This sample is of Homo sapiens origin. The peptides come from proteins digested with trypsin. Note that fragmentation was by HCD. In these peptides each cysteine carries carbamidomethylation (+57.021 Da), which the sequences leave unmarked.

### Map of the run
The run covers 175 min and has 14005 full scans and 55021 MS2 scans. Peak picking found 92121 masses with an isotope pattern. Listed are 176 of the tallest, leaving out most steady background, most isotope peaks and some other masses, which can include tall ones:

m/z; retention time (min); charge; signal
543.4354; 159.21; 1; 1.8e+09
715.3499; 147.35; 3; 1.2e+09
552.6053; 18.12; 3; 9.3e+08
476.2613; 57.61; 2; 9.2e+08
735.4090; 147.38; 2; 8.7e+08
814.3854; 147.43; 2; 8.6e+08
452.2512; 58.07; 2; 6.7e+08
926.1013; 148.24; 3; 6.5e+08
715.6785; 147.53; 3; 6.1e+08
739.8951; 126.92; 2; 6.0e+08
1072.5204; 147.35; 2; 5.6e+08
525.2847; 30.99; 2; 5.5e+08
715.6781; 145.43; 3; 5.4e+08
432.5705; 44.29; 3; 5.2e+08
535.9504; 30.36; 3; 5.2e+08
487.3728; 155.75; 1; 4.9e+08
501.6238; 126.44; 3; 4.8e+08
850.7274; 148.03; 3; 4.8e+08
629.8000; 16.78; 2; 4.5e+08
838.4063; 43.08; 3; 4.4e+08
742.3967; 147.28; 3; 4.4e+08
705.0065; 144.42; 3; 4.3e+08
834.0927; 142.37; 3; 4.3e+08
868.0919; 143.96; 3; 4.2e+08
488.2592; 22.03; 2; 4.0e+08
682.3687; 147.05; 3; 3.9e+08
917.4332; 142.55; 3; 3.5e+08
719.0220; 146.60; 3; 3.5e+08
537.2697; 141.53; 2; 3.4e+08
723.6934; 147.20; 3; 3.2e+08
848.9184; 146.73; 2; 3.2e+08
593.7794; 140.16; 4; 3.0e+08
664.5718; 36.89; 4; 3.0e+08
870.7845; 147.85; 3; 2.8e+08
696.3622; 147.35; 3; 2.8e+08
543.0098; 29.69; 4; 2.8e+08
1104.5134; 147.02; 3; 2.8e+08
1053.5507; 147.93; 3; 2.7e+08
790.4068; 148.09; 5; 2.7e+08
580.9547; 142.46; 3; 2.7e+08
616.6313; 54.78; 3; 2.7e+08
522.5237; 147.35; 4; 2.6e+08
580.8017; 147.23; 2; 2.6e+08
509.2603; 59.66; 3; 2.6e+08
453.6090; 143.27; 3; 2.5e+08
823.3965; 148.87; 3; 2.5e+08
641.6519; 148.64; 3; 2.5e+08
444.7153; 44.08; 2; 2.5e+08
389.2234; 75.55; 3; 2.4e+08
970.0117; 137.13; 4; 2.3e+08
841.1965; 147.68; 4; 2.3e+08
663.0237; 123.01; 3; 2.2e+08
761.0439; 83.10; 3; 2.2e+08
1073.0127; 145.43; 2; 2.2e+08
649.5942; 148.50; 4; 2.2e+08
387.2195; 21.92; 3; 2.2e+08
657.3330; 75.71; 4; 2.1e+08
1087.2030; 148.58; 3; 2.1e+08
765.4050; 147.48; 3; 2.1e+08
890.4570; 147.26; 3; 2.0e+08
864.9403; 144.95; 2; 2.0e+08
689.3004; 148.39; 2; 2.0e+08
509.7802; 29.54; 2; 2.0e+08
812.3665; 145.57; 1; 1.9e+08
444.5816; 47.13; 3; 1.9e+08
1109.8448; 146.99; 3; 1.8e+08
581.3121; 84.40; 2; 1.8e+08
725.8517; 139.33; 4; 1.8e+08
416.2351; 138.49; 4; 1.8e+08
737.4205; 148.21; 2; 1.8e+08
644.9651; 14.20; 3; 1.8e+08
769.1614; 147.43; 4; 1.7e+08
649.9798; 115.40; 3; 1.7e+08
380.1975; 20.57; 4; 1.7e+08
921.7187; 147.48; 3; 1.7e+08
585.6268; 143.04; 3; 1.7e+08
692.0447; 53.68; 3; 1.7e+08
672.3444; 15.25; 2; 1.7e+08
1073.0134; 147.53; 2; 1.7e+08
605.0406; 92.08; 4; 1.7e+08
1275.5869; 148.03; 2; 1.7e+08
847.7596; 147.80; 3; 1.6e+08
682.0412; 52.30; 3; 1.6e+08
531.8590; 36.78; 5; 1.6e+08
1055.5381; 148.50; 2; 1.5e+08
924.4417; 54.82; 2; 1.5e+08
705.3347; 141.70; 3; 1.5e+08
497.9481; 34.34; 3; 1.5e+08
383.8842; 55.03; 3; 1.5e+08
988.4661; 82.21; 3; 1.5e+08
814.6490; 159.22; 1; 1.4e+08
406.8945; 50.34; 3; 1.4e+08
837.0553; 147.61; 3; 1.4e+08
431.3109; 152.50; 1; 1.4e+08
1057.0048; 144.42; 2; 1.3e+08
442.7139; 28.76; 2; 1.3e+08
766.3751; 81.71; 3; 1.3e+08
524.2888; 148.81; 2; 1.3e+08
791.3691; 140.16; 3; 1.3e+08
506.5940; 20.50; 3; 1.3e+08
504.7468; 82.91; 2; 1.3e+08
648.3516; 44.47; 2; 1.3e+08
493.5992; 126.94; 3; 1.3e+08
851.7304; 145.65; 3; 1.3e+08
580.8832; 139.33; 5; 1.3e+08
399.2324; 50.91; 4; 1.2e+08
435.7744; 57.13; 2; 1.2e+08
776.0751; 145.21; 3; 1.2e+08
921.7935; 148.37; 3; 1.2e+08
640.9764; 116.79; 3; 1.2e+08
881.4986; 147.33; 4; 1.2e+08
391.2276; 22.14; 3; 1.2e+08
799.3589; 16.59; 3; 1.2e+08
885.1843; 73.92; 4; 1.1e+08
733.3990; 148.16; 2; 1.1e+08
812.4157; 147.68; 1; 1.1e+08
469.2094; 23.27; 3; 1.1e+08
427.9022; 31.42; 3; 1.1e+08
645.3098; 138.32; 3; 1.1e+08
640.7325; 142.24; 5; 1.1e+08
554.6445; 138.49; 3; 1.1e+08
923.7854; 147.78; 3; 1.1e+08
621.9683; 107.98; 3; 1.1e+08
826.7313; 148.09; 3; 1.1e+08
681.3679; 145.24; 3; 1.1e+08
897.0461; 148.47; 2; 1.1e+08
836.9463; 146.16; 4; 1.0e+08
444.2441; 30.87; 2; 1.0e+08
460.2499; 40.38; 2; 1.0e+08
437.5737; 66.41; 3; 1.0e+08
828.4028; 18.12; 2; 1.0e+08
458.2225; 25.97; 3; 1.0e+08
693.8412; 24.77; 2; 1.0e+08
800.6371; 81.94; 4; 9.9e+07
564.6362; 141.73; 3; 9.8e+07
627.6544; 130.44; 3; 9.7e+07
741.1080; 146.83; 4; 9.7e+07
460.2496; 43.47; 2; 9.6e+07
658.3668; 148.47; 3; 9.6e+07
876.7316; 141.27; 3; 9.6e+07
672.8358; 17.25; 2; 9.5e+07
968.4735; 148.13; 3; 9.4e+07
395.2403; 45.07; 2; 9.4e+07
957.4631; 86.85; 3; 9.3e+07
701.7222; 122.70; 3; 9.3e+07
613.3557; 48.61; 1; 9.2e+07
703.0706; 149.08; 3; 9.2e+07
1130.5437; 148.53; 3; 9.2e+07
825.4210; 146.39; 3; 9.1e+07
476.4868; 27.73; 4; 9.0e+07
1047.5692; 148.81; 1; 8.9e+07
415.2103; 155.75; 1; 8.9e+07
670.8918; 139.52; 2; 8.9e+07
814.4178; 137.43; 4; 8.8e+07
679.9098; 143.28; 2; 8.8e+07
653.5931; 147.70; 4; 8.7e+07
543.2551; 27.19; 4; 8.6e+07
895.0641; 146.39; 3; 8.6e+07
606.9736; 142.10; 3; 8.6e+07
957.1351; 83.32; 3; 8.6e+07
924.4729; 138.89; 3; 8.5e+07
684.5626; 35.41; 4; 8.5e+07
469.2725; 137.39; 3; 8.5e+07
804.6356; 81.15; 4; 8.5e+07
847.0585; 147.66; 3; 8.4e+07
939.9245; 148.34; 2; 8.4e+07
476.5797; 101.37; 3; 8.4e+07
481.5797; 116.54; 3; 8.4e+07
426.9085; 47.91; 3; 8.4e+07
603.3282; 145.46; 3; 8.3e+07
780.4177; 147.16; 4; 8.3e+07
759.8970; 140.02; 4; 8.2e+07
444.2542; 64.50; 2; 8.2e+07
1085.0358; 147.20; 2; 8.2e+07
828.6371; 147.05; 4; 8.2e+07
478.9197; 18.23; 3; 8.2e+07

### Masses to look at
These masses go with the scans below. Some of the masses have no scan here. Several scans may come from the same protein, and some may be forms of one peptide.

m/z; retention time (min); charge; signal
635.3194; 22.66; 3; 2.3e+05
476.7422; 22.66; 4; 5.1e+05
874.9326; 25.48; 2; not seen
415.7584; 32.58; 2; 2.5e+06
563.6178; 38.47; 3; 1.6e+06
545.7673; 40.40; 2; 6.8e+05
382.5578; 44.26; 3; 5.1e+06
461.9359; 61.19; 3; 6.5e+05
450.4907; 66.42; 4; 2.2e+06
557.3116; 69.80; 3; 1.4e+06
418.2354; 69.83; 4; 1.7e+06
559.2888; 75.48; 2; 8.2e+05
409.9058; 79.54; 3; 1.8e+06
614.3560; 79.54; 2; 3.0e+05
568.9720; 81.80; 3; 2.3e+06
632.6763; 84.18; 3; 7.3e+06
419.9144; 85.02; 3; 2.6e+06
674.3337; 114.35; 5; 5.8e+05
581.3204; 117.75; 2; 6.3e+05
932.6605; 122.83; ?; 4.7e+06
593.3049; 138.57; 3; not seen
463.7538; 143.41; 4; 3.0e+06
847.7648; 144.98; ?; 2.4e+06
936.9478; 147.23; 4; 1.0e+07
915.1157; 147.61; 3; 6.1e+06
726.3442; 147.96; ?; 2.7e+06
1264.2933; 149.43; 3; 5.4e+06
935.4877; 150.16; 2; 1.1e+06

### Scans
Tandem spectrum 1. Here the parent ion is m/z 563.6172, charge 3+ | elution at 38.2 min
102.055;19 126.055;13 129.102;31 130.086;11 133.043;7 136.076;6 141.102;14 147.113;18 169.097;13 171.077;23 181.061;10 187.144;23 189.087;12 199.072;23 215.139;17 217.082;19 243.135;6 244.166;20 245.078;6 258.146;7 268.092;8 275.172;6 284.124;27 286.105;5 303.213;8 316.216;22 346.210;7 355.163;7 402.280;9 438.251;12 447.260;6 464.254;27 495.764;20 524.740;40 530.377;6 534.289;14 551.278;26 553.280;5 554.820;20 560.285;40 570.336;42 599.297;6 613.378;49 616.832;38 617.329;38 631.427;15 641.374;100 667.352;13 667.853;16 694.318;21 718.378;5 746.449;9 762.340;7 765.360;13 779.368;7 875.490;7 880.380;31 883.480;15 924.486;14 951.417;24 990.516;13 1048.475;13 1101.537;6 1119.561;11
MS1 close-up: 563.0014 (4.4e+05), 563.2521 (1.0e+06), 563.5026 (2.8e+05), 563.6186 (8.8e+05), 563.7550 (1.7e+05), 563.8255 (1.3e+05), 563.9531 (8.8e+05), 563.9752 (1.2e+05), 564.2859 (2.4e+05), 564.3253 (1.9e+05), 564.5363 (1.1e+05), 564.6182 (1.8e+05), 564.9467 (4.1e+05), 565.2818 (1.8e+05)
Shortlist:
  RVGLSGAPADACSTAQK	secure, 99%
Source protein: N-acylneuraminate cytidylyltransferase (CMAS, Q8NFW8)
Fragment ions:
  129.102 y1-18
  130.086 y1-17
  133.043 Imm-C(cam)
  147.113 y1
  258.146 y2-17
  275.172 y2
  284.124 internal PAD
  346.210 y3
  355.163 internal APAD
  447.260 y4
  524.740 y10^2+
  534.289 y5
  570.336 b6
  613.378 a7
  641.374 b7
  694.318 y6
  765.360 y7
  880.380 y8
  924.486 b10
  951.417 y9
  1048.475 y10

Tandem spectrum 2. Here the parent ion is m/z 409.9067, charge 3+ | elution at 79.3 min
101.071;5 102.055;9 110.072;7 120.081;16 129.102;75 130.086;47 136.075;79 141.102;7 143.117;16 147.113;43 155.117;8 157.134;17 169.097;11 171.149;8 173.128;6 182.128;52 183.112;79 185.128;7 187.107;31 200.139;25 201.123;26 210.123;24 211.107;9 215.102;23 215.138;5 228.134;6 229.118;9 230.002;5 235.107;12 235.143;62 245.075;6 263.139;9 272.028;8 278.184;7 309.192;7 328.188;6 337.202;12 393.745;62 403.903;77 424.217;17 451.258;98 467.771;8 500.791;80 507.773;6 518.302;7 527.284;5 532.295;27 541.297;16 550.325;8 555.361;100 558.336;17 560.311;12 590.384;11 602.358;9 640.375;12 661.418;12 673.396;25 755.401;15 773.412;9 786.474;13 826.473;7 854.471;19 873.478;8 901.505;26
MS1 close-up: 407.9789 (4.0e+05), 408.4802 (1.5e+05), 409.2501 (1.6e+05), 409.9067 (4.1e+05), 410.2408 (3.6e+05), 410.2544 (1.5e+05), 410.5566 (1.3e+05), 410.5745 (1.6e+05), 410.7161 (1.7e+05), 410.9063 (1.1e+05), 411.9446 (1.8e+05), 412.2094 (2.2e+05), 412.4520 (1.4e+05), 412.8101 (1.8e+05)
Shortlist:
  QVVDLIRAGEK	secure, 99%
Source protein: Sorting nexin-27 (SNX27, Q96L92)
Fragment ions:
  101.071 a1
  102.055 Imm-E
  129.102 y1-18
  130.086 y1-17
  147.113 y1
  187.107 internal VD-28
  200.139 a2
  201.123 internal DL-28
  210.123 b2-18
  211.107 b2-17
  215.102 internal VD
  228.134 b2
  229.118 internal DL
  309.192 b3-18
  328.188 internal VDL
  337.202 y6^2+
  393.745 y7^2+
  403.903 precursor-18^3+
  424.217 b4-18
  451.258 y8^2+
  467.771 b9-18^2+
  500.791 y9^2+
  532.295 b10-18^2+
  541.297 b10^2+
  550.325 y10^2+
  560.311 y5
  673.396 y6
  786.474 y7
  901.505 y8

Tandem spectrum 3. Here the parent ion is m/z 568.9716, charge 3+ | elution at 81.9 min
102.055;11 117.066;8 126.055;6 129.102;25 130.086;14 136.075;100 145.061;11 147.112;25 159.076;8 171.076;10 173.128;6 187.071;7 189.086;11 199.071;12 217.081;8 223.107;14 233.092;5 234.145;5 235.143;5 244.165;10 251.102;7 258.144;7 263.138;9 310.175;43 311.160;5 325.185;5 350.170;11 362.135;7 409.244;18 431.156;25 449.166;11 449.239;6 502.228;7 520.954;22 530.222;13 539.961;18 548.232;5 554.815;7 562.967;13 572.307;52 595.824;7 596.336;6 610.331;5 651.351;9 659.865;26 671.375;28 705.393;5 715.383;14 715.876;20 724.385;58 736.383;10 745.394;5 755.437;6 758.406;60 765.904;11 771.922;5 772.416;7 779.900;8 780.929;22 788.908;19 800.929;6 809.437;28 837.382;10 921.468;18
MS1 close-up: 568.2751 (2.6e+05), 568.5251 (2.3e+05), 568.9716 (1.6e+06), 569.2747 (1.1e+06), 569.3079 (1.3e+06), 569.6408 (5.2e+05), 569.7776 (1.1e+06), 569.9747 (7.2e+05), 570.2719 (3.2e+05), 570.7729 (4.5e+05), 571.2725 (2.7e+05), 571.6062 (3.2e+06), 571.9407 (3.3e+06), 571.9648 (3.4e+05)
Shortlist:
  SGIEVRLISERACSK	secure, 99%
Source protein: N-acylneuraminate cytidylyltransferase (CMAS, Q8NFW8)
Fragment ions:
  102.055 Imm-E
  117.066 a2
  129.102 y1-18
  130.086 y1-17
  145.061 b2
  147.112 y1
  234.145 y2
  258.144 b3
  311.160 y5^2+
  520.954 y13^3+
  539.961 y14^3+
  562.967 precursor-18^3+
  610.331 y10^2+
  651.351 y11-17^2+
  659.865 y11^2+
  715.383 y12-18^2+
  715.876 y12-17^2+
  724.385 y12^2+
  736.383 b13^2+
  755.437 b7
  771.922 y13-18^2+
  772.416 y13-17^2+
  779.900 b14^2+
  780.929 y13^2+
  800.929 y14-17^2+
  809.437 y14^2+
  837.382 y7
Looks chimeric with: ESYSVYVYK (2+, m/z 569.27): b2 217.081, y2 310.175, y3 409.244, y4 572.307, y5 671.375, y6 758.406, y7 921.468

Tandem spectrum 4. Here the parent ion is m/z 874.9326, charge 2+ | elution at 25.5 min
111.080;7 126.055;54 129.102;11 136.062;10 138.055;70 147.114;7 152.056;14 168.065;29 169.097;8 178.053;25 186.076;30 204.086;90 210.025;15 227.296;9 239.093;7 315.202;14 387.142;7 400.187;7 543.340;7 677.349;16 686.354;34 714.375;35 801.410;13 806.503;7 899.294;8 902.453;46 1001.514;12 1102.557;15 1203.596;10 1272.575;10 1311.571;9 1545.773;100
Shortlist: unidentified

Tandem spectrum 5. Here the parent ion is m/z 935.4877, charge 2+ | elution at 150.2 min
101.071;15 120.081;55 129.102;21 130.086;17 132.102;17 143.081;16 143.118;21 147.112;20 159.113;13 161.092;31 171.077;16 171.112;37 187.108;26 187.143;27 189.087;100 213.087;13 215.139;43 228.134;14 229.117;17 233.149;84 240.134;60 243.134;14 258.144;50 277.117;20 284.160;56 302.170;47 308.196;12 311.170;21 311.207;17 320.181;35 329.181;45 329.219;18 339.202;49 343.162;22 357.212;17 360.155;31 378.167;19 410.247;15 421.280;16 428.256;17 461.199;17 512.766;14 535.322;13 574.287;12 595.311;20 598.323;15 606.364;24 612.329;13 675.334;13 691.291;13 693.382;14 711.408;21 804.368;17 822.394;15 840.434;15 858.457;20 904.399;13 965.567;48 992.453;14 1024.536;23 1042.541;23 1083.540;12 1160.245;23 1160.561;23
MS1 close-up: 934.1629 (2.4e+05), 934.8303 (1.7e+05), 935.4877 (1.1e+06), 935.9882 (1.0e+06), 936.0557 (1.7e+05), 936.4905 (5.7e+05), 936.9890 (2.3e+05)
Shortlist:
  VASVASTLETTFETISTL	probable, 90%
Source protein: Isoleucine--tRNA ligase, mitochondrial (IARS2, Q9NSE4)
Fragment ions:
  120.081 Imm-F
  132.102 y1
  143.118 a2
  171.112 b2
  215.139 y2-18
  233.149 y2
  240.134 b3-18
  258.144 b3
  302.170 y3-18
  320.181 y3
  329.181 internal ASVA
  329.219 a4
  339.202 b4-18
  357.212 b4
  360.155 internal TFE-18
  378.167 internal TFE
  598.323 b7-18
  711.408 b8-18
  858.457 b9
  1042.541 b11-18

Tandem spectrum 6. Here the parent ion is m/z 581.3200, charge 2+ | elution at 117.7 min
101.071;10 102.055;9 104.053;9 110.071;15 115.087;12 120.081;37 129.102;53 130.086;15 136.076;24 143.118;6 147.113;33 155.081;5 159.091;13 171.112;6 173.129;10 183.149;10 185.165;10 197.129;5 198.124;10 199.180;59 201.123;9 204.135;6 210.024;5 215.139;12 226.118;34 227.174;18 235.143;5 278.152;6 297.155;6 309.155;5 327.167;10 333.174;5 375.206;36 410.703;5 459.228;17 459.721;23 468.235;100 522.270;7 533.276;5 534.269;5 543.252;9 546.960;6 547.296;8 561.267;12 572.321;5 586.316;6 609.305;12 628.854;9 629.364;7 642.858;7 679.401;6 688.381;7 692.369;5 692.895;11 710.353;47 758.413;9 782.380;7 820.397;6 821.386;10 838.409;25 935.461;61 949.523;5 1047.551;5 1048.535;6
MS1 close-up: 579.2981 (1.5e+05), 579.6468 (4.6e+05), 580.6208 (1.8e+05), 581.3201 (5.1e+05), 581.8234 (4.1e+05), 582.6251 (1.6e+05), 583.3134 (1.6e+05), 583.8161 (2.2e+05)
Shortlist:
  LLPQTSFPMK	secure, 99%
Source protein: Isoleucine--tRNA ligase, mitochondrial (IARS2, Q9NSE4)
Fragment ions:
  101.071 Imm-Q
  104.053 Imm-M
  120.081 Imm-F
  129.102 y1-18
  130.086 y1-17
  147.113 y1
  198.124 internal PQ-28
  199.180 a2
  226.118 internal PQ
  227.174 b2
  278.152 y2
  309.155 internal PQT-18
  327.167 internal PQT
  375.206 y3
  410.703 y7-18^2+
  459.228 y8-18^2+
  459.721 y8-17^2+
  468.235 y8^2+
  522.270 y4
  561.267 internal PQTSF
  609.305 y5
  710.353 y6
  820.397 y7-18
  821.386 y7-17
  838.409 y7
  935.461 y8

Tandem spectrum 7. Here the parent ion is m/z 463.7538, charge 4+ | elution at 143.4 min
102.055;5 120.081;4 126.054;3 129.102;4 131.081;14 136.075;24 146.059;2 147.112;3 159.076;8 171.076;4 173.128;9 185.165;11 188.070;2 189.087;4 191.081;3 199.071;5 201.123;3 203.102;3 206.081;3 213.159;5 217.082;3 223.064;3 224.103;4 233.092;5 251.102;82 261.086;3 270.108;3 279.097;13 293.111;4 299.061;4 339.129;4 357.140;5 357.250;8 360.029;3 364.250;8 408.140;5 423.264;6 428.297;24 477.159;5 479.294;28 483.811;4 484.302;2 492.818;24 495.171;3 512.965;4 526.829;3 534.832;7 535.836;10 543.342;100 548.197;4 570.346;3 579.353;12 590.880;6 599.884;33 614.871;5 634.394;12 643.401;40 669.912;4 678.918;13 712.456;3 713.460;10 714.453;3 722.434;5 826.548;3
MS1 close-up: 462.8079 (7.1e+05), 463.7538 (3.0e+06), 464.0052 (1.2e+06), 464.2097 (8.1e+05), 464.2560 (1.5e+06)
Shortlist:
  DYESASLTEVRALLRK with an M+1 precursor	secure, 99%
Source protein: Alpha-actinin-2 (ACTN2, P35609)
Fragment ions:
  102.055 Imm-E
  129.102 y1-18
  131.081 internal SA-28
  136.075 Imm-Y
  147.112 y1
  159.076 internal SA
  173.128 internal SL-28
  189.087 internal ES-28
  199.071 internal ES-18
  201.123 internal SL
  217.082 internal ES
  251.102 a2
  261.086 b2-18
  279.097 b2
  293.111 internal YE
  408.140 b3
  428.297 y7^2+
  477.159 b4-18
  483.811 y8-18^2+
  484.302 y8-17^2+
  492.818 y8^2+
  495.171 b4
  534.832 y9-17^2+
  543.342 y9^2+
  548.197 b5-18
  590.880 y10-18^2+
  599.884 y10^2+
  634.394 y11-18^2+
  643.401 y11^2+
  669.912 y12-18^2+
  678.918 y12^2+
  722.434 y13^2+

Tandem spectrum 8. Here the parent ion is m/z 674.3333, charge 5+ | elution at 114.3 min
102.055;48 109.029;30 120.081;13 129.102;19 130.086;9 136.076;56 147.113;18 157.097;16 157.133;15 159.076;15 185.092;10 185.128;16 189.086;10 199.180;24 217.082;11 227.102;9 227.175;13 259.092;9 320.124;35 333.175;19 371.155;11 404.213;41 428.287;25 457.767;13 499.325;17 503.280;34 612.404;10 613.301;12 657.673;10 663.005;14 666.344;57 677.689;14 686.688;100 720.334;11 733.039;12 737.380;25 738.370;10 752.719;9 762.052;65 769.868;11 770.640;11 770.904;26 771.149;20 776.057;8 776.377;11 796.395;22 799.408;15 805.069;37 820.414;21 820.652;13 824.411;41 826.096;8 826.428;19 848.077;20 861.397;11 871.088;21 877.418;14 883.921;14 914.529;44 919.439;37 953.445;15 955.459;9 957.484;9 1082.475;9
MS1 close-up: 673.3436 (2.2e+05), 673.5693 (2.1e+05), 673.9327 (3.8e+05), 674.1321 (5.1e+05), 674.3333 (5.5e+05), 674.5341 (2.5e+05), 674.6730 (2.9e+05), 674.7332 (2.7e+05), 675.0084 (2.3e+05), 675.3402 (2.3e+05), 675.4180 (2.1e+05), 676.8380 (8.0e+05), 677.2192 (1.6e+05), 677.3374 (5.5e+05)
Shortlist:
  SPGETSKPRPFAGGGYRLGAAPEEESAYVAGEK with an M+2 precursor	probable, 90%
Source protein: NSFL1 cofactor p47 (NSFL1C, Q9UNZ2)
Fragment ions:
  102.055 Imm-E
  120.081 Imm-F
  129.102 y1-18
  130.086 y1-17
  136.076 Imm-Y
  147.113 y1
  157.097 a2
  159.076 internal SA
  185.092 b2
  189.086 internal TS
  217.082 internal ES
  227.102 internal PE
  259.092 internal EE
  333.175 y3
  371.155 b4
  404.213 y4
  503.280 y5
  663.005 b20^3+
  666.344 y6
  686.688 b21^3+
  737.380 y7
  762.052 b23^3+
  805.069 b24^3+
  824.411 y8
  848.077 b25^3+

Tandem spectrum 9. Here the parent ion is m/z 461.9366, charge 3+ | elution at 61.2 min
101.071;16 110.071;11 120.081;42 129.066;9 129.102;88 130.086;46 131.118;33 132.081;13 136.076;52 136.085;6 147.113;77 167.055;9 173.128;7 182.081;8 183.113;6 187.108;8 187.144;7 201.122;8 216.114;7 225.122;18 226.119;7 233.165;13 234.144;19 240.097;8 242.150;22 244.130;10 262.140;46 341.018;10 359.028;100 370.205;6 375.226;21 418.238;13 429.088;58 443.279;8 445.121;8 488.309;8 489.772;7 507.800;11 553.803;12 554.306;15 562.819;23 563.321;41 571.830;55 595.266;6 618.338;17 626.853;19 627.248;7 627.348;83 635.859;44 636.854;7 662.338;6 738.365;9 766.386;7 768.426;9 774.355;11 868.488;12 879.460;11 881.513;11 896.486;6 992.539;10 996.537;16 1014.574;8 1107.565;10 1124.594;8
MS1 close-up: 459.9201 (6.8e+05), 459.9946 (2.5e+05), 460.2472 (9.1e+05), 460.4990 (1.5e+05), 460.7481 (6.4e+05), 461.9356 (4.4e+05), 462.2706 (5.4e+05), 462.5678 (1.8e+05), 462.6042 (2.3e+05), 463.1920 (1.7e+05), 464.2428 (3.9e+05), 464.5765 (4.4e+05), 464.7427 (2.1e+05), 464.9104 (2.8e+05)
Shortlist:
  IQQEQRILLDK	secure, 99%
Source protein: Uveal autoantigen with coiled-coil domains and ankyrin repeats (UACA, Q9BZF9)
Fragment ions:
  101.071 Imm-Q
  129.102 y1-18
  130.086 y1-17
  147.113 y1
  225.122 b2-17
  242.150 b2
  244.130 y2-18
  262.140 y2
  370.205 b3
  375.226 y3
  443.279 y7^2+
  488.309 y4
  507.800 y8^2+
  562.819 y9-18^2+
  563.321 y9-17^2+
  571.830 y9^2+
  626.853 y10-18^2+
  627.348 y10-17^2+
  635.859 y10^2+
  766.386 b6-17
  879.460 b7-17
  896.486 b7

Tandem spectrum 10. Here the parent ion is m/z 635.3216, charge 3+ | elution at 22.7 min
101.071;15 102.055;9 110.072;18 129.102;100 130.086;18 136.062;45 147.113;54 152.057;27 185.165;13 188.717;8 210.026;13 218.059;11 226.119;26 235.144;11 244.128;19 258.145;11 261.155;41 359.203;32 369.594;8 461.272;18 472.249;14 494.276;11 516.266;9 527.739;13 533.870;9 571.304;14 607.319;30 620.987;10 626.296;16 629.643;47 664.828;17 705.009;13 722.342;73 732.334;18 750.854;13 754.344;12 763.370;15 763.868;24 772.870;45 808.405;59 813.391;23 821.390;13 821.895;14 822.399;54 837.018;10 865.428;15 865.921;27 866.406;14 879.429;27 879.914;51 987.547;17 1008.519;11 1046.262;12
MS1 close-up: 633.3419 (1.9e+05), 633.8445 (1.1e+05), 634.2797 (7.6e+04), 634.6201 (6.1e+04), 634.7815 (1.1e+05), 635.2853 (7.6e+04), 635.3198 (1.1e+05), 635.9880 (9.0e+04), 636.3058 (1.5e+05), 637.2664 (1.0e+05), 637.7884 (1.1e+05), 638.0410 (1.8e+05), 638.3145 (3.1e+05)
Shortlist:
  IRSDLQRTQDDDTVNK	probable, 90%
Source protein: Inositol hexakisphosphate and diphosphoinositol-pentakisphosphate kinase 2 (PPIP5K2, O43314)
Fragment ions:
  101.071 Imm-Q
  129.102 y1-18
  130.086 y1-17
  147.113 y1
  244.128 y2-17
  261.155 y2
  461.272 y4
  472.249 b4
  607.319 b10^2+
  629.643 precursor-17^3+
  664.828 b11^2+
  722.342 b12^2+
  763.868 b13-18^2+
  772.870 b13^2+
  813.391 b14-18^2+
  822.399 b14^2+
  879.429 b15^2+

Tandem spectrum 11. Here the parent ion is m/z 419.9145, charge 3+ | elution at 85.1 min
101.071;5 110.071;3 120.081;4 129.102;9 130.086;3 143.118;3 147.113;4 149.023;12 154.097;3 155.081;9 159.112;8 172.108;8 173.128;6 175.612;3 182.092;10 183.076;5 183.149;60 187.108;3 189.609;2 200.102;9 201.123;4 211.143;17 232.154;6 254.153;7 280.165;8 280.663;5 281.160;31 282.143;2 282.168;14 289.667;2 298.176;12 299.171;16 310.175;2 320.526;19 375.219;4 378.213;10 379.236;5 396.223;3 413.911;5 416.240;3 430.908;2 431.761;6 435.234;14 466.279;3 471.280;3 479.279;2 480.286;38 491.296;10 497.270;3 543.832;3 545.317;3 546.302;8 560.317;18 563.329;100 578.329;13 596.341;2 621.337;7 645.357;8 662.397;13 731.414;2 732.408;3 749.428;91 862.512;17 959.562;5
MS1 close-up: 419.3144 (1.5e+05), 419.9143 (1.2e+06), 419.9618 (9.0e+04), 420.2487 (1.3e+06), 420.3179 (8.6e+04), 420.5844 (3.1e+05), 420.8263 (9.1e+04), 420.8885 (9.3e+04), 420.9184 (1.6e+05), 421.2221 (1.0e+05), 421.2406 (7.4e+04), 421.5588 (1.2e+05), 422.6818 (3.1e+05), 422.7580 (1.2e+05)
Shortlist:
  QAVPISVPRYK	secure, 99%
Source protein: Sorting nexin-27 (SNX27, Q96L92)
Fragment ions:
  101.071 a1
  129.102 y1-18
  130.086 y1-17
  147.113 y1
  159.112 internal SV-28
  172.108 a2
  173.128 internal IS-28
  182.092 b2-18
  183.076 b2-17
  183.149 internal PI-28
  187.108 internal SV
  200.102 b2
  201.123 internal IS
  211.143 internal PI
  280.165 internal PIS-18
  281.160 b3-18
  282.143 b3-17
  282.168 y4^2+
  298.176 internal PIS
  299.171 b3
  310.175 y2
  320.526 y8^3+
  375.219 y6^2+
  378.213 b4-18
  396.223 b4
  413.911 precursor-18^3+
  431.761 y7^2+
  466.279 y3
  471.280 y8-18^2+
  480.286 y8^2+
  491.296 b5-18
  545.317 y4-18
  546.302 y4-17
  563.329 y4
  578.329 b6-18
  596.341 b6
  662.397 y5
  731.414 y6-18
  732.408 y6-17
  749.428 y6
  862.512 y7
  959.562 y8

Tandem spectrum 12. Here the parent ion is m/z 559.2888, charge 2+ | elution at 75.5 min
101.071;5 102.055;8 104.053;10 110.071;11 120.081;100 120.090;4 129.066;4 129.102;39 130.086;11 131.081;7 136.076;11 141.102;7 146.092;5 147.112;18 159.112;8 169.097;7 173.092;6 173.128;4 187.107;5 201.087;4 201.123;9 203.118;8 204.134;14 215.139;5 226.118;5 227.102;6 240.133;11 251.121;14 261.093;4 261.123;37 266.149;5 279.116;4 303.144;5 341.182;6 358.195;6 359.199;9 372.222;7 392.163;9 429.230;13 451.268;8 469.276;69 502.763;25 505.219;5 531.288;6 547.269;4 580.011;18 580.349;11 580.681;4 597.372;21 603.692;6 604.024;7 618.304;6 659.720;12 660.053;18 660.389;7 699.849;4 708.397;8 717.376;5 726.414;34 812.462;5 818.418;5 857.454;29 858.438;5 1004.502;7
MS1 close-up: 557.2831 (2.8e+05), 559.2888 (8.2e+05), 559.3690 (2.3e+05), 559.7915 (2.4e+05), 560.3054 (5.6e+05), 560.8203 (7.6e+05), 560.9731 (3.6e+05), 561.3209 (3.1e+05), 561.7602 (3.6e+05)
Shortlist:
  (+42.01)-AFMEKPPAGK	secure, 99%
Source protein: PX domain-containing protein kinase-like protein (PXK, Q7Z7A4)
Fragment ions:
  101.071 internal AG-28
  102.055 Imm-E
  104.053 Imm-M
  120.081 Imm-F
  129.066 internal AG
  129.102 y1-18
  130.086 y1-17
  141.102 internal PA-28
  147.112 y1
  169.097 internal PA
  187.107 y2-17
  204.134 y2
  226.118 internal PAG
  251.121 internal FM-28
  261.123 b2
  266.149 internal PPA
  279.116 internal FM
  372.222 y4
  392.163 b3
  429.230 y8^2+
  469.276 y5
  502.763 y9^2+
  580.349 y6-17
  597.372 y6
  708.397 y7-18
  726.414 y7
  857.454 y8

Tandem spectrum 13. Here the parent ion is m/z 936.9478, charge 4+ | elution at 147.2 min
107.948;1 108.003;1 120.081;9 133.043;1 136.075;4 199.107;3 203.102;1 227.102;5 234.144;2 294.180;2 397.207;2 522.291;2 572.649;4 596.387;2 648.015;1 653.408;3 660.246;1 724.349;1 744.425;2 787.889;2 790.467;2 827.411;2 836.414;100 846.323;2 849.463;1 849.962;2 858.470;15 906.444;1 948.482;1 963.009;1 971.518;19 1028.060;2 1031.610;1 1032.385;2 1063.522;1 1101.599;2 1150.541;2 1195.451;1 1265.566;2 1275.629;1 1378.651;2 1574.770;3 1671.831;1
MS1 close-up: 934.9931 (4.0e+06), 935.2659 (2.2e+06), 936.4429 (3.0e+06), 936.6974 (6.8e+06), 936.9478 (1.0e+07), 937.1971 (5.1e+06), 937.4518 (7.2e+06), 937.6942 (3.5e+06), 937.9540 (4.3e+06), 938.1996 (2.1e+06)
Shortlist:
  VDSDDQWGEYSCVFLPEPMGTANIQLHGPPRVK with an M+2 precursor	probable, 90%
Source protein: Basigin (BSG, P35613)
Fragment ions:
  120.081 Imm-F
  133.043 Imm-C(cam)
  136.075 Imm-Y
  572.649 y16^3+
  596.387 y5
  648.015 y18^3+
  653.408 y6
  660.246 b6
  744.425 y14^2+
  790.467 y7
  846.323 b7
  849.463 y16-18^2+
  849.962 y16-17^2+
  858.470 y16^2+
  963.009 y18-17^2+
  971.518 y18^2+
  1028.060 y19^2+
  1031.610 y9
  1032.385 b9
  1101.599 y20^2+
  1195.451 b10

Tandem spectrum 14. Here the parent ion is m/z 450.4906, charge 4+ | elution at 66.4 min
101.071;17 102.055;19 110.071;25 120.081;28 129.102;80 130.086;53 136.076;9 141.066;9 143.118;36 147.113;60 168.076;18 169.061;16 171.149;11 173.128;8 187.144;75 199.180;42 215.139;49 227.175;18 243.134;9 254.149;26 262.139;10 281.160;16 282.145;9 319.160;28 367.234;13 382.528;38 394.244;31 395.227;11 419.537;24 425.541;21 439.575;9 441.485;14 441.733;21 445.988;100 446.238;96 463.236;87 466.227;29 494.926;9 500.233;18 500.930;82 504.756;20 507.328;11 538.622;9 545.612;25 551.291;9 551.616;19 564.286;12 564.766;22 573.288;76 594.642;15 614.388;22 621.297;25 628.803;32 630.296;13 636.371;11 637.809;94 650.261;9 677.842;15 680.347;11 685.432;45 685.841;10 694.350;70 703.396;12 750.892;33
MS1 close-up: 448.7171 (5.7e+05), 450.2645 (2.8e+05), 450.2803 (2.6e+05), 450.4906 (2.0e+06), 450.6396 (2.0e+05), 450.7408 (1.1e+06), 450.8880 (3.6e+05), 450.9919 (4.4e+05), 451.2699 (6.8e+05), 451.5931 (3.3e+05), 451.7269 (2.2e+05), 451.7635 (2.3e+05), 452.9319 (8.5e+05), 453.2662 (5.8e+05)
Shortlist:
  QGILLEHREKEFGDK	secure, 99%
Source protein: Peroxiredoxin-like 2A (PRXL2A, Q9BRX8)
Fragment ions:
  101.071 a1
  102.055 Imm-E
  110.071 Imm-H
  120.081 Imm-F
  129.102 y1-18
  130.086 y1-17
  147.113 y1
  168.076 b2-18
  169.061 b2-17
  199.180 internal IL-28
  215.139 internal LE-28
  227.175 internal IL
  243.134 internal LE
  262.139 y2
  281.160 b3-18
  282.145 b3-17
  319.160 y3
  382.528 y9^3+
  394.244 b4-18
  395.227 b4-17
  425.541 y10^3+
  445.988 precursor-18^4+
  446.238 precursor-17^4+
  463.236 y11^3+
  466.227 y4
  500.930 y12^3+
  504.756 y8^2+
  507.328 b5-18
  538.622 y13^3+
  551.616 b14^3+
  564.286 y9-18^2+
  573.288 y9^2+
  628.803 y10-18^2+
  636.371 b6-18
  637.809 y10^2+
  685.841 y11-17^2+
  694.350 y11^2+
  750.892 y12^2+

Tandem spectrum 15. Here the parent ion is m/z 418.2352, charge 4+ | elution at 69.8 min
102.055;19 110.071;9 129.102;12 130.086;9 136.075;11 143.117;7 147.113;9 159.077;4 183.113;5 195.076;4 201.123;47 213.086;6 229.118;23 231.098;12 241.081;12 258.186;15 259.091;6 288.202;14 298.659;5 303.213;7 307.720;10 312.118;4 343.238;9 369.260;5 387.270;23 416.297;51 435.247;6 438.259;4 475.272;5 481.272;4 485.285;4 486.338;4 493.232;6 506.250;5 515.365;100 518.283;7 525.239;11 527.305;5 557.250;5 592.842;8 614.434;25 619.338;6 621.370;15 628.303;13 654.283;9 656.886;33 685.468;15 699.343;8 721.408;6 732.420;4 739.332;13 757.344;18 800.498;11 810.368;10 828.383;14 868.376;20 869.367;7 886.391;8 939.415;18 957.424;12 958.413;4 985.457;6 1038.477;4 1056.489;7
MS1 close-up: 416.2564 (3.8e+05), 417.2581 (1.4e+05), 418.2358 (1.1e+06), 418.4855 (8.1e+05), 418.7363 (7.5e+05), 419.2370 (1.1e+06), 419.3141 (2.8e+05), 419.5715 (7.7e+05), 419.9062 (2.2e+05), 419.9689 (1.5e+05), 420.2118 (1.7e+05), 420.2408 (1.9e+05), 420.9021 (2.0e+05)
Shortlist:
  VEEAGREVDAVVLRK	secure, 99%
Source protein: Paraneoplastic antigen-like protein 8B (PNMA8B, Q9ULN7)
Fragment ions:
  102.055 Imm-E
  129.102 y1-18
  130.086 y1-17
  147.113 y1
  201.123 a2
  229.118 b2
  231.098 internal EE-28
  241.081 internal EE-18
  258.186 y4^2+
  259.091 internal EE
  303.213 y2
  307.720 y5^2+
  343.238 y6^2+
  369.260 internal VLR
  416.297 y3
  438.259 y12^3+
  481.272 y13^3+
  493.232 b9^2+
  515.365 y4
  614.434 y5
  621.370 y11^2+
  656.886 y12^2+
  685.468 y6
  721.408 y13^2+
  800.498 y7
  985.457 b9
  1038.477 b10-18
  1056.489 b10

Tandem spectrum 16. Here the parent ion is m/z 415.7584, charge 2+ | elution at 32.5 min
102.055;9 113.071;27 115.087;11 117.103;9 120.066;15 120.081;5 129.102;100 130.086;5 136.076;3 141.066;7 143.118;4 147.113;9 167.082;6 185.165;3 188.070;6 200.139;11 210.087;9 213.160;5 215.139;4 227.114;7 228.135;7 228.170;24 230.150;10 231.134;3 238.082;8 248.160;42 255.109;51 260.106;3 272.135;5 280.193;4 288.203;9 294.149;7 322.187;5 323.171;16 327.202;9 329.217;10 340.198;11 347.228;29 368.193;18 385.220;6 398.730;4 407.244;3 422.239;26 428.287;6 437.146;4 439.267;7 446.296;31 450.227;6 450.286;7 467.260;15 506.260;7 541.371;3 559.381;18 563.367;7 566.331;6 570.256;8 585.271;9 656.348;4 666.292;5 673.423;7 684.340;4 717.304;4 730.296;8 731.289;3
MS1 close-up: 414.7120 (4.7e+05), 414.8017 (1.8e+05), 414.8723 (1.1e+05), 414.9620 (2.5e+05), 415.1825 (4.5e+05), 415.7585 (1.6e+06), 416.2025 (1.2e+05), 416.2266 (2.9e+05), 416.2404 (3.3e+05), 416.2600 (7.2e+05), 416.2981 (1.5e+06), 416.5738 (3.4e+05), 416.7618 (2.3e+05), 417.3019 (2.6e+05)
Shortlist:
  RDLVLSK	favoured, 80%
Source protein: Uncharacterized protein C14orf93 (C14orf93, Q9H972), if the peptide is right
Fragment ions:
  129.102 y1-18
  130.086 y1-17
  147.113 y1
  215.139 y4-17^2+
  255.109 b2-17
  272.135 b2
  280.193 y5^2+
  329.217 y3-18
  347.228 y3
  368.193 b3-17
  385.220 b3
  407.244 precursor-17^2+
  428.287 y4-18
  446.296 y4
  467.260 b4-17
  541.371 y5-18
  559.381 y5

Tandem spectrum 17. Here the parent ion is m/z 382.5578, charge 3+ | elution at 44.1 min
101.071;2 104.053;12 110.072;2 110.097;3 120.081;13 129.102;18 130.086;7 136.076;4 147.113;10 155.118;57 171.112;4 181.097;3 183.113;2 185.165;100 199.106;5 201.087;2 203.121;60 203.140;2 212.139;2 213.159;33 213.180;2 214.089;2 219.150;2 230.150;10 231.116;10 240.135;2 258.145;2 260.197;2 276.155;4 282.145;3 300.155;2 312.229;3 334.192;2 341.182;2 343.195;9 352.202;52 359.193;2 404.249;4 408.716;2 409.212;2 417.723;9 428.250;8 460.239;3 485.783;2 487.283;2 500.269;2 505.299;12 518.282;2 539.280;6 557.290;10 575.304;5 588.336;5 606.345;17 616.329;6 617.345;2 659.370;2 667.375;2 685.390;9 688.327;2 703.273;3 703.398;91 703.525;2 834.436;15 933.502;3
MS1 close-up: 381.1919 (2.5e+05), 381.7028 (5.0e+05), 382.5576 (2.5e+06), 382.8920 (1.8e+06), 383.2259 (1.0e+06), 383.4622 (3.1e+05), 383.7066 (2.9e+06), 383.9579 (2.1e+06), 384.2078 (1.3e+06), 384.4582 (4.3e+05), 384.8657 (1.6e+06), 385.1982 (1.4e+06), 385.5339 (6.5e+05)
Shortlist:
  VIVMPTTKEK	secure, 99%
Source protein: Isoleucine--tRNA ligase, mitochondrial (IARS2, Q9NSE4)
Fragment ions:
  104.053 Imm-M
  129.102 y1-18
  130.086 y1-17
  147.113 y1
  171.112 internal PT-28
  181.097 internal PT-18
  185.165 a2
  199.106 internal PT
  203.121 internal VM-28
  212.139 internal TK-18
  213.159 b2
  230.150 internal TK
  231.116 internal VM
  258.145 y2-18
  276.155 y2
  282.145 internal PTT-18
  300.155 internal PTT
  312.229 b3
  341.182 internal TKE-18
  343.195 y6-18^2+
  352.202 y6^2+
  359.193 internal TKE
  404.249 y3
  408.716 y7-18^2+
  409.212 y7-17^2+
  417.723 y7^2+
  428.250 internal PTTK
  460.239 internal TTKE
  487.283 y4-18
  505.299 y4
  557.290 internal PTTKE
  588.336 y5-18
  606.345 y5
  685.390 y6-18
  703.398 y6
  834.436 y7
  933.502 y8

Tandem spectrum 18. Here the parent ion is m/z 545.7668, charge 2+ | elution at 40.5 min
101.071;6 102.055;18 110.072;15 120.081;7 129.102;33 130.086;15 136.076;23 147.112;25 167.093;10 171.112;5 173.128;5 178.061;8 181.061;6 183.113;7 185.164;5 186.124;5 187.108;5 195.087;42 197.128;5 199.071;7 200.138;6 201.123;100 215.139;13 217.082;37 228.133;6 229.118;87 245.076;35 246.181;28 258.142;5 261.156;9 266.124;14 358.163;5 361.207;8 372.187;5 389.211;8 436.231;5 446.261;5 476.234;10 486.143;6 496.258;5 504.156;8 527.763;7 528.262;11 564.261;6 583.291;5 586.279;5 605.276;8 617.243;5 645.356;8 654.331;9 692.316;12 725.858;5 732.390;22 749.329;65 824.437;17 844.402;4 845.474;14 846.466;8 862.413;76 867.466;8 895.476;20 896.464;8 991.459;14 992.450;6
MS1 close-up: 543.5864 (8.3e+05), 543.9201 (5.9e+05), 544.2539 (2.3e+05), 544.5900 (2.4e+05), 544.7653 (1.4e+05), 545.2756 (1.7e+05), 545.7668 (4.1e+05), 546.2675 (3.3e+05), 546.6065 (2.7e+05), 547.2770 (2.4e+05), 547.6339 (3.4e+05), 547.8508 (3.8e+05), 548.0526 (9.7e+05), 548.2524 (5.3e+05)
Shortlist:
  VELGSEDDVK	secure, 99%
Source protein: Heterogeneous nuclear ribonucleoprotein F (HNRNPF, P52597)
Fragment ions:
  102.055 Imm-E
  129.102 y1-18
  130.086 y1-17
  147.112 y1
  171.112 internal LG
  199.071 internal SE-18
  201.123 a2
  217.082 internal SE
  229.118 b2
  245.076 internal ED
  246.181 y2
  258.142 internal LGS
  361.207 y3
  476.234 y4
  605.276 y5
  749.329 y7
  844.402 y8-18
  862.413 y8
  991.459 y9

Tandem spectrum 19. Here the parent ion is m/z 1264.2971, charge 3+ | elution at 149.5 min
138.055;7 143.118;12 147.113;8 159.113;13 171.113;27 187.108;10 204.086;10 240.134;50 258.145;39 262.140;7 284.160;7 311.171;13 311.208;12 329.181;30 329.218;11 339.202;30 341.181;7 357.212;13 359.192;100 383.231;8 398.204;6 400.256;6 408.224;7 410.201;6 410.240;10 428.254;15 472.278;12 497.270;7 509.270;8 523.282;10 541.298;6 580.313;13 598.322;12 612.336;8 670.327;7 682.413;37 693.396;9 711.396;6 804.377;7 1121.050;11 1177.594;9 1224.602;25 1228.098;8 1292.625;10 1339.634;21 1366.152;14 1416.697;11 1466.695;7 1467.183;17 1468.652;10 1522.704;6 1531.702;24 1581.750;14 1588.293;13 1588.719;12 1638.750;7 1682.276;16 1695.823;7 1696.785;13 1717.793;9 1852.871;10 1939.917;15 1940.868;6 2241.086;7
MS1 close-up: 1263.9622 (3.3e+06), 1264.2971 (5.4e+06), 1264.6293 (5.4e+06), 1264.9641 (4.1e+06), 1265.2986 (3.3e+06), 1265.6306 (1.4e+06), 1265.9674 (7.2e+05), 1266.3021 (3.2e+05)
Against scan 5, this peptide measures about 1920.91 Da heavier. Recurring here: scan 5's b2, b3 and b4. Moved by the same mass: scan 5's y3 to 2241.086 (y21 here).
Shortlist:
  VASVASTLETTFETISTLSGVDLEN(+0.98)GTCSHPLIPDK	probable, 90%
Source protein: Isoleucine--tRNA ligase, mitochondrial (IARS2, Q9NSE4)
Fragment ions:
  143.118 a2
  147.113 y1
  159.113 internal SV-28
  171.113 b2
  187.108 internal SV
  240.134 b3-18
  258.145 b3
  262.140 y2
  329.181 internal ASVA
  329.218 a4
  339.202 b4-18
  341.181 y3-18
  357.212 b4
  359.192 y3
  400.256 a5
  410.240 y7^2+
  428.254 b5
  472.278 y4
  497.270 b6-18
  598.322 b7-18
  670.327 y12^2+
  682.413 y6
  711.396 b8-18
  1121.050 y21^2+
  1177.594 y22^2+
  1224.602 y11
  1228.098 y23^2+
  1292.625 y24^2+
  1339.634 y12
  1366.152 y25^2+
  1416.697 y26^2+
  1467.183 y27^2+
  1468.652 y13
  1522.704 y28-18^2+
  1531.702 y28^2+
  1581.750 y14
  1588.293 y29^2+
  1696.785 y15
  1852.871 y17
  1939.917 y18
  2241.086 y21

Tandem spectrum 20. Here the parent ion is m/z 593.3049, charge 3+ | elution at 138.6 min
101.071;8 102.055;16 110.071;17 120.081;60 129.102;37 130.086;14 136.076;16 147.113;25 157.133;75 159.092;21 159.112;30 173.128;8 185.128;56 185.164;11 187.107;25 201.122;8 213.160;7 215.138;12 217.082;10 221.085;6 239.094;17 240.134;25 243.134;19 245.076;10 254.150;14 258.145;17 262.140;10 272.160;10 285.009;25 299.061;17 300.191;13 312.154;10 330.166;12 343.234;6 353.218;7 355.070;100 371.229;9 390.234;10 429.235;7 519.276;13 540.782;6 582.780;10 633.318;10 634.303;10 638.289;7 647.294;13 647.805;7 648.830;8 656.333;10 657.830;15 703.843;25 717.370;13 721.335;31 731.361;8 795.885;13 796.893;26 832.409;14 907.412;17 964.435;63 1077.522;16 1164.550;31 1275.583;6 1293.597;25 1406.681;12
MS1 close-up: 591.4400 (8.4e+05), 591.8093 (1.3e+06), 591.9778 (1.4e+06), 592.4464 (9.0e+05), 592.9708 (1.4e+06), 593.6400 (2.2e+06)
Shortlist:
  IASVIESLGWSDEKDK with an M+1 precursor	secure, 99%
Source protein: Paraneoplastic antigen-like protein 8B (PNMA8B, Q9ULN7)
Fragment ions:
  102.055 Imm-E
  129.102 y1-18
  130.086 y1-17
  147.113 y1
  157.133 a2
  159.092 Imm-W
  173.128 internal SL-28
  185.128 b2
  185.164 internal VI-28
  187.107 y3-17^2+
  201.122 internal SL
  213.160 internal VI
  215.138 internal IE-28
  217.082 internal ES
  240.134 internal EK-18
  243.134 internal IE
  245.076 internal DE
  254.150 b3-18
  258.145 internal EK
  262.140 y2
  272.160 b3
  300.191 internal SVI
  312.154 internal IES-18
  330.166 internal IES
  343.234 a4
  353.218 b4-18
  371.229 b4
  390.234 y3
  429.235 internal SVIE
  519.276 y4
  582.780 y10^2+
  634.303 y5
  703.843 y12^2+
  721.335 y6
  796.893 y14^2+
  832.409 y15^2+
  907.412 y7
  964.435 y8
  1077.522 y9
  1164.550 y10
  1275.583 y11-18
  1293.597 y11
  1406.681 y12

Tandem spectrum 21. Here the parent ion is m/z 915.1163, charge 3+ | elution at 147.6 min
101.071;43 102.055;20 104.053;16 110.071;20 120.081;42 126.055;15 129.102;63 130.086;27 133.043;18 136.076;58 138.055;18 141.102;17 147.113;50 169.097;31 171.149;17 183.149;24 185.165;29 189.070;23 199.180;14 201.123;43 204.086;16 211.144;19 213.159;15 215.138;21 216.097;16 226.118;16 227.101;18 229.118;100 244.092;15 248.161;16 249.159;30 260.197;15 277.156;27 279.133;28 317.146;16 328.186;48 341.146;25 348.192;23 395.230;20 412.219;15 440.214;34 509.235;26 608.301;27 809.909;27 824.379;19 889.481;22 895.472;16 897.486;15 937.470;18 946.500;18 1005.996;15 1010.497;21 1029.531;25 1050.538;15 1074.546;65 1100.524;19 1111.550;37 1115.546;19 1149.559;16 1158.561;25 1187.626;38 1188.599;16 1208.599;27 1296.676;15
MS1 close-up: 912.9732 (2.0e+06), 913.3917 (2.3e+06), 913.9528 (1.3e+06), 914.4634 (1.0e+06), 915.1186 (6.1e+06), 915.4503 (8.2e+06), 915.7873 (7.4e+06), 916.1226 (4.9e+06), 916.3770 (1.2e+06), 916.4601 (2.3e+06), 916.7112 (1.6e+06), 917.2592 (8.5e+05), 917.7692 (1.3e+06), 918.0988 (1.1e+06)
Shortlist:
  VEVVSEASRETCVALTDCLNLFTK with an M+2 precursor	probable, 90%
Source protein: Oxysterol-binding protein-related protein 1 (OSBPL1A, Q9BXW6)
Fragment ions:
  102.055 Imm-E
  120.081 Imm-F
  129.102 y1-18
  130.086 y1-17
  133.043 Imm-C(cam)
  147.113 y1
  201.123 a2
  229.118 b2
  248.161 y2
  328.186 b3
  395.230 y3
  895.472 y7
  1005.996 y17-17^2+
  1010.497 y8
  1111.550 y9

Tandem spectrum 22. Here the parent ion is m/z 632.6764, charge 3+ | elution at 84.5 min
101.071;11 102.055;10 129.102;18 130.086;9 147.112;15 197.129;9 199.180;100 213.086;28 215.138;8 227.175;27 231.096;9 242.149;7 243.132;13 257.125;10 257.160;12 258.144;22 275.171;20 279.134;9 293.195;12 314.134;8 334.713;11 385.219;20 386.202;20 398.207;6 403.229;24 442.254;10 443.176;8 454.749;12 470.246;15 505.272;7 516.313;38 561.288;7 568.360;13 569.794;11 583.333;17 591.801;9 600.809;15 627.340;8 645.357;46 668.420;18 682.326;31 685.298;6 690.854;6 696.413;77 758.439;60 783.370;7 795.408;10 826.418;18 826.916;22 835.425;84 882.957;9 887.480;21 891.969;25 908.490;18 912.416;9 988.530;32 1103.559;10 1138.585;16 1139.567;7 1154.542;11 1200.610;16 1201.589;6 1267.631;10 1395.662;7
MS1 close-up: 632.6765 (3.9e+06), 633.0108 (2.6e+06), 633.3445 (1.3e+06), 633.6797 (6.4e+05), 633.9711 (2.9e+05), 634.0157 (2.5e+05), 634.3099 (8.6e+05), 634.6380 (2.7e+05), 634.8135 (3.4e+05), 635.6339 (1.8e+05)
Shortlist:
  LLGRQQPDTELEIQQK	secure, 99%
Source protein: Isoleucine--tRNA ligase, mitochondrial (IARS2, Q9NSE4)
Fragment ions:
  101.071 Imm-Q
  102.055 Imm-E
  129.102 y1-18
  130.086 y1-17
  147.112 y1
  199.180 a2
  213.086 internal PD
  215.138 internal EL-28
  227.175 b2
  231.096 internal TE
  242.149 internal IQ
  243.132 internal EL
  257.125 internal QQ
  257.160 y2-18
  258.144 y2-17
  275.171 y2
  314.134 internal PDT
  385.219 y3-18
  386.202 y3-17
  403.229 y3
  443.176 internal PDTE
  454.749 b8^2+
  470.246 internal GRQQ
  505.272 b9^2+
  516.313 y4
  568.360 b5
  569.794 b10^2+
  591.801 y10-18^2+
  600.809 y10^2+
  627.340 y5-18
  645.357 y5
  668.420 a6
  685.298 internal PDTELE
  690.854 b12^2+
  696.413 b6
  758.439 y6
  826.418 y14-18^2+
  826.916 y14-17^2+
  835.425 y14^2+
  882.957 y15-18^2+
  887.480 y7
  891.969 y15^2+
  908.490 b8
  988.530 y8
  1103.559 y9
  1138.585 b10
  1200.610 y10

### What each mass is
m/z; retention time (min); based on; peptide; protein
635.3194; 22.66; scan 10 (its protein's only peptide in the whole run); IRSDLQRTQDDDTVNK; PPIP5K2 (rests on one peptide)
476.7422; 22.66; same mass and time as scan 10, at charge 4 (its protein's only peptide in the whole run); IRSDLQRTQDDDTVNK; PPIP5K2 (rests on one peptide)
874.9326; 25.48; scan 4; no label; -
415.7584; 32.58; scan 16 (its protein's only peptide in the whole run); RDLVLSK (uncertain); C14orf93, if the peptide is right (rests on one peptide)
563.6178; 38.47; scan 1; RVGLSGAPADACSTAQK; CMAS
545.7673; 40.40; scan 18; VELGSEDDVK; HNRNPF
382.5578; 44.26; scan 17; VIVMPTTKEK; IARS2
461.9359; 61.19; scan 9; IQQEQRILLDK; UACA
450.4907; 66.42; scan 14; QGILLEHREKEFGDK; PRXL2A
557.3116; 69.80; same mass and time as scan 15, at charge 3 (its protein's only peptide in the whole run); VEEAGREVDAVVLRK; PNMA8B (rests on one peptide)
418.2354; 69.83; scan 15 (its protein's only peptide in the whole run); VEEAGREVDAVVLRK; PNMA8B (rests on one peptide)
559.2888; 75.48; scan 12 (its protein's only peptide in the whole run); (+42.01)-AFMEKPPAGK; PXK (rests on one peptide)
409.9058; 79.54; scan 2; QVVDLIRAGEK; SNX27
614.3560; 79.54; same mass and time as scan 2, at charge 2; QVVDLIRAGEK; SNX27
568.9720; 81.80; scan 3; SGIEVRLISERACSK; CMAS
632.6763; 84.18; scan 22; LLGRQQPDTELEIQQK; IARS2
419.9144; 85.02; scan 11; QAVPISVPRYK; SNX27
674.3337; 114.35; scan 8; SPGETSKPRPFAGGGYRLGAAPEEESAYVAGEK with an M+2 precursor; NSFL1C
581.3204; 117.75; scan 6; LLPQTSFPMK; IARS2
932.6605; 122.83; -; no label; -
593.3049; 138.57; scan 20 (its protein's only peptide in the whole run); IASVIESLGWSDEKDK with an M+1 precursor; PNMA8B (rests on one peptide)
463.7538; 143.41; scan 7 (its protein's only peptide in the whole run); DYESASLTEVRALLRK with an M+1 precursor; ACTN2 (rests on one peptide)
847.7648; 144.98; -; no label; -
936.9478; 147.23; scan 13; VDSDDQWGEYSCVFLPEPMGTANIQLHGPPRVK with an M+2 precursor; BSG
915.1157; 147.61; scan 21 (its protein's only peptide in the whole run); VEVVSEASRETCVALTDCLNLFTK with an M+2 precursor; OSBPL1A (rests on one peptide)
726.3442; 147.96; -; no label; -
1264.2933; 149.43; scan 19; VASVASTLETTFETISTLSGVDLEN(+0.98)GTCSHPLIPDK; IARS2
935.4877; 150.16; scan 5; VASVASTLETTFETISTL; IARS2

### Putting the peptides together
- Scans 1 and 3: 2 peptides of N-acylneuraminate cytidylyltransferase (CMAS, Q8NFW8). These scans cover residues 317-331 and 383-399 of its 434 residues.
- Scans 2 and 11: 2 peptides of Sorting nexin-27 (SNX27, Q96L92). These scans cover residues 116-126 and 161-171 of its 541 residues.
- Scans 5, 6, 17, 19 and 22: 5 peptides of Isoleucine--tRNA ligase, mitochondrial (IARS2, Q9NSE4). These scans cover residues 65-90, 337-372 and 977-986 of its 1012 residues.
- Scans 15 and 20: 2 peptides of Paraneoplastic antigen-like protein 8B (PNMA8B, Q9ULN7). These scans cover residues 353-368 and 390-404 of its 635 residues.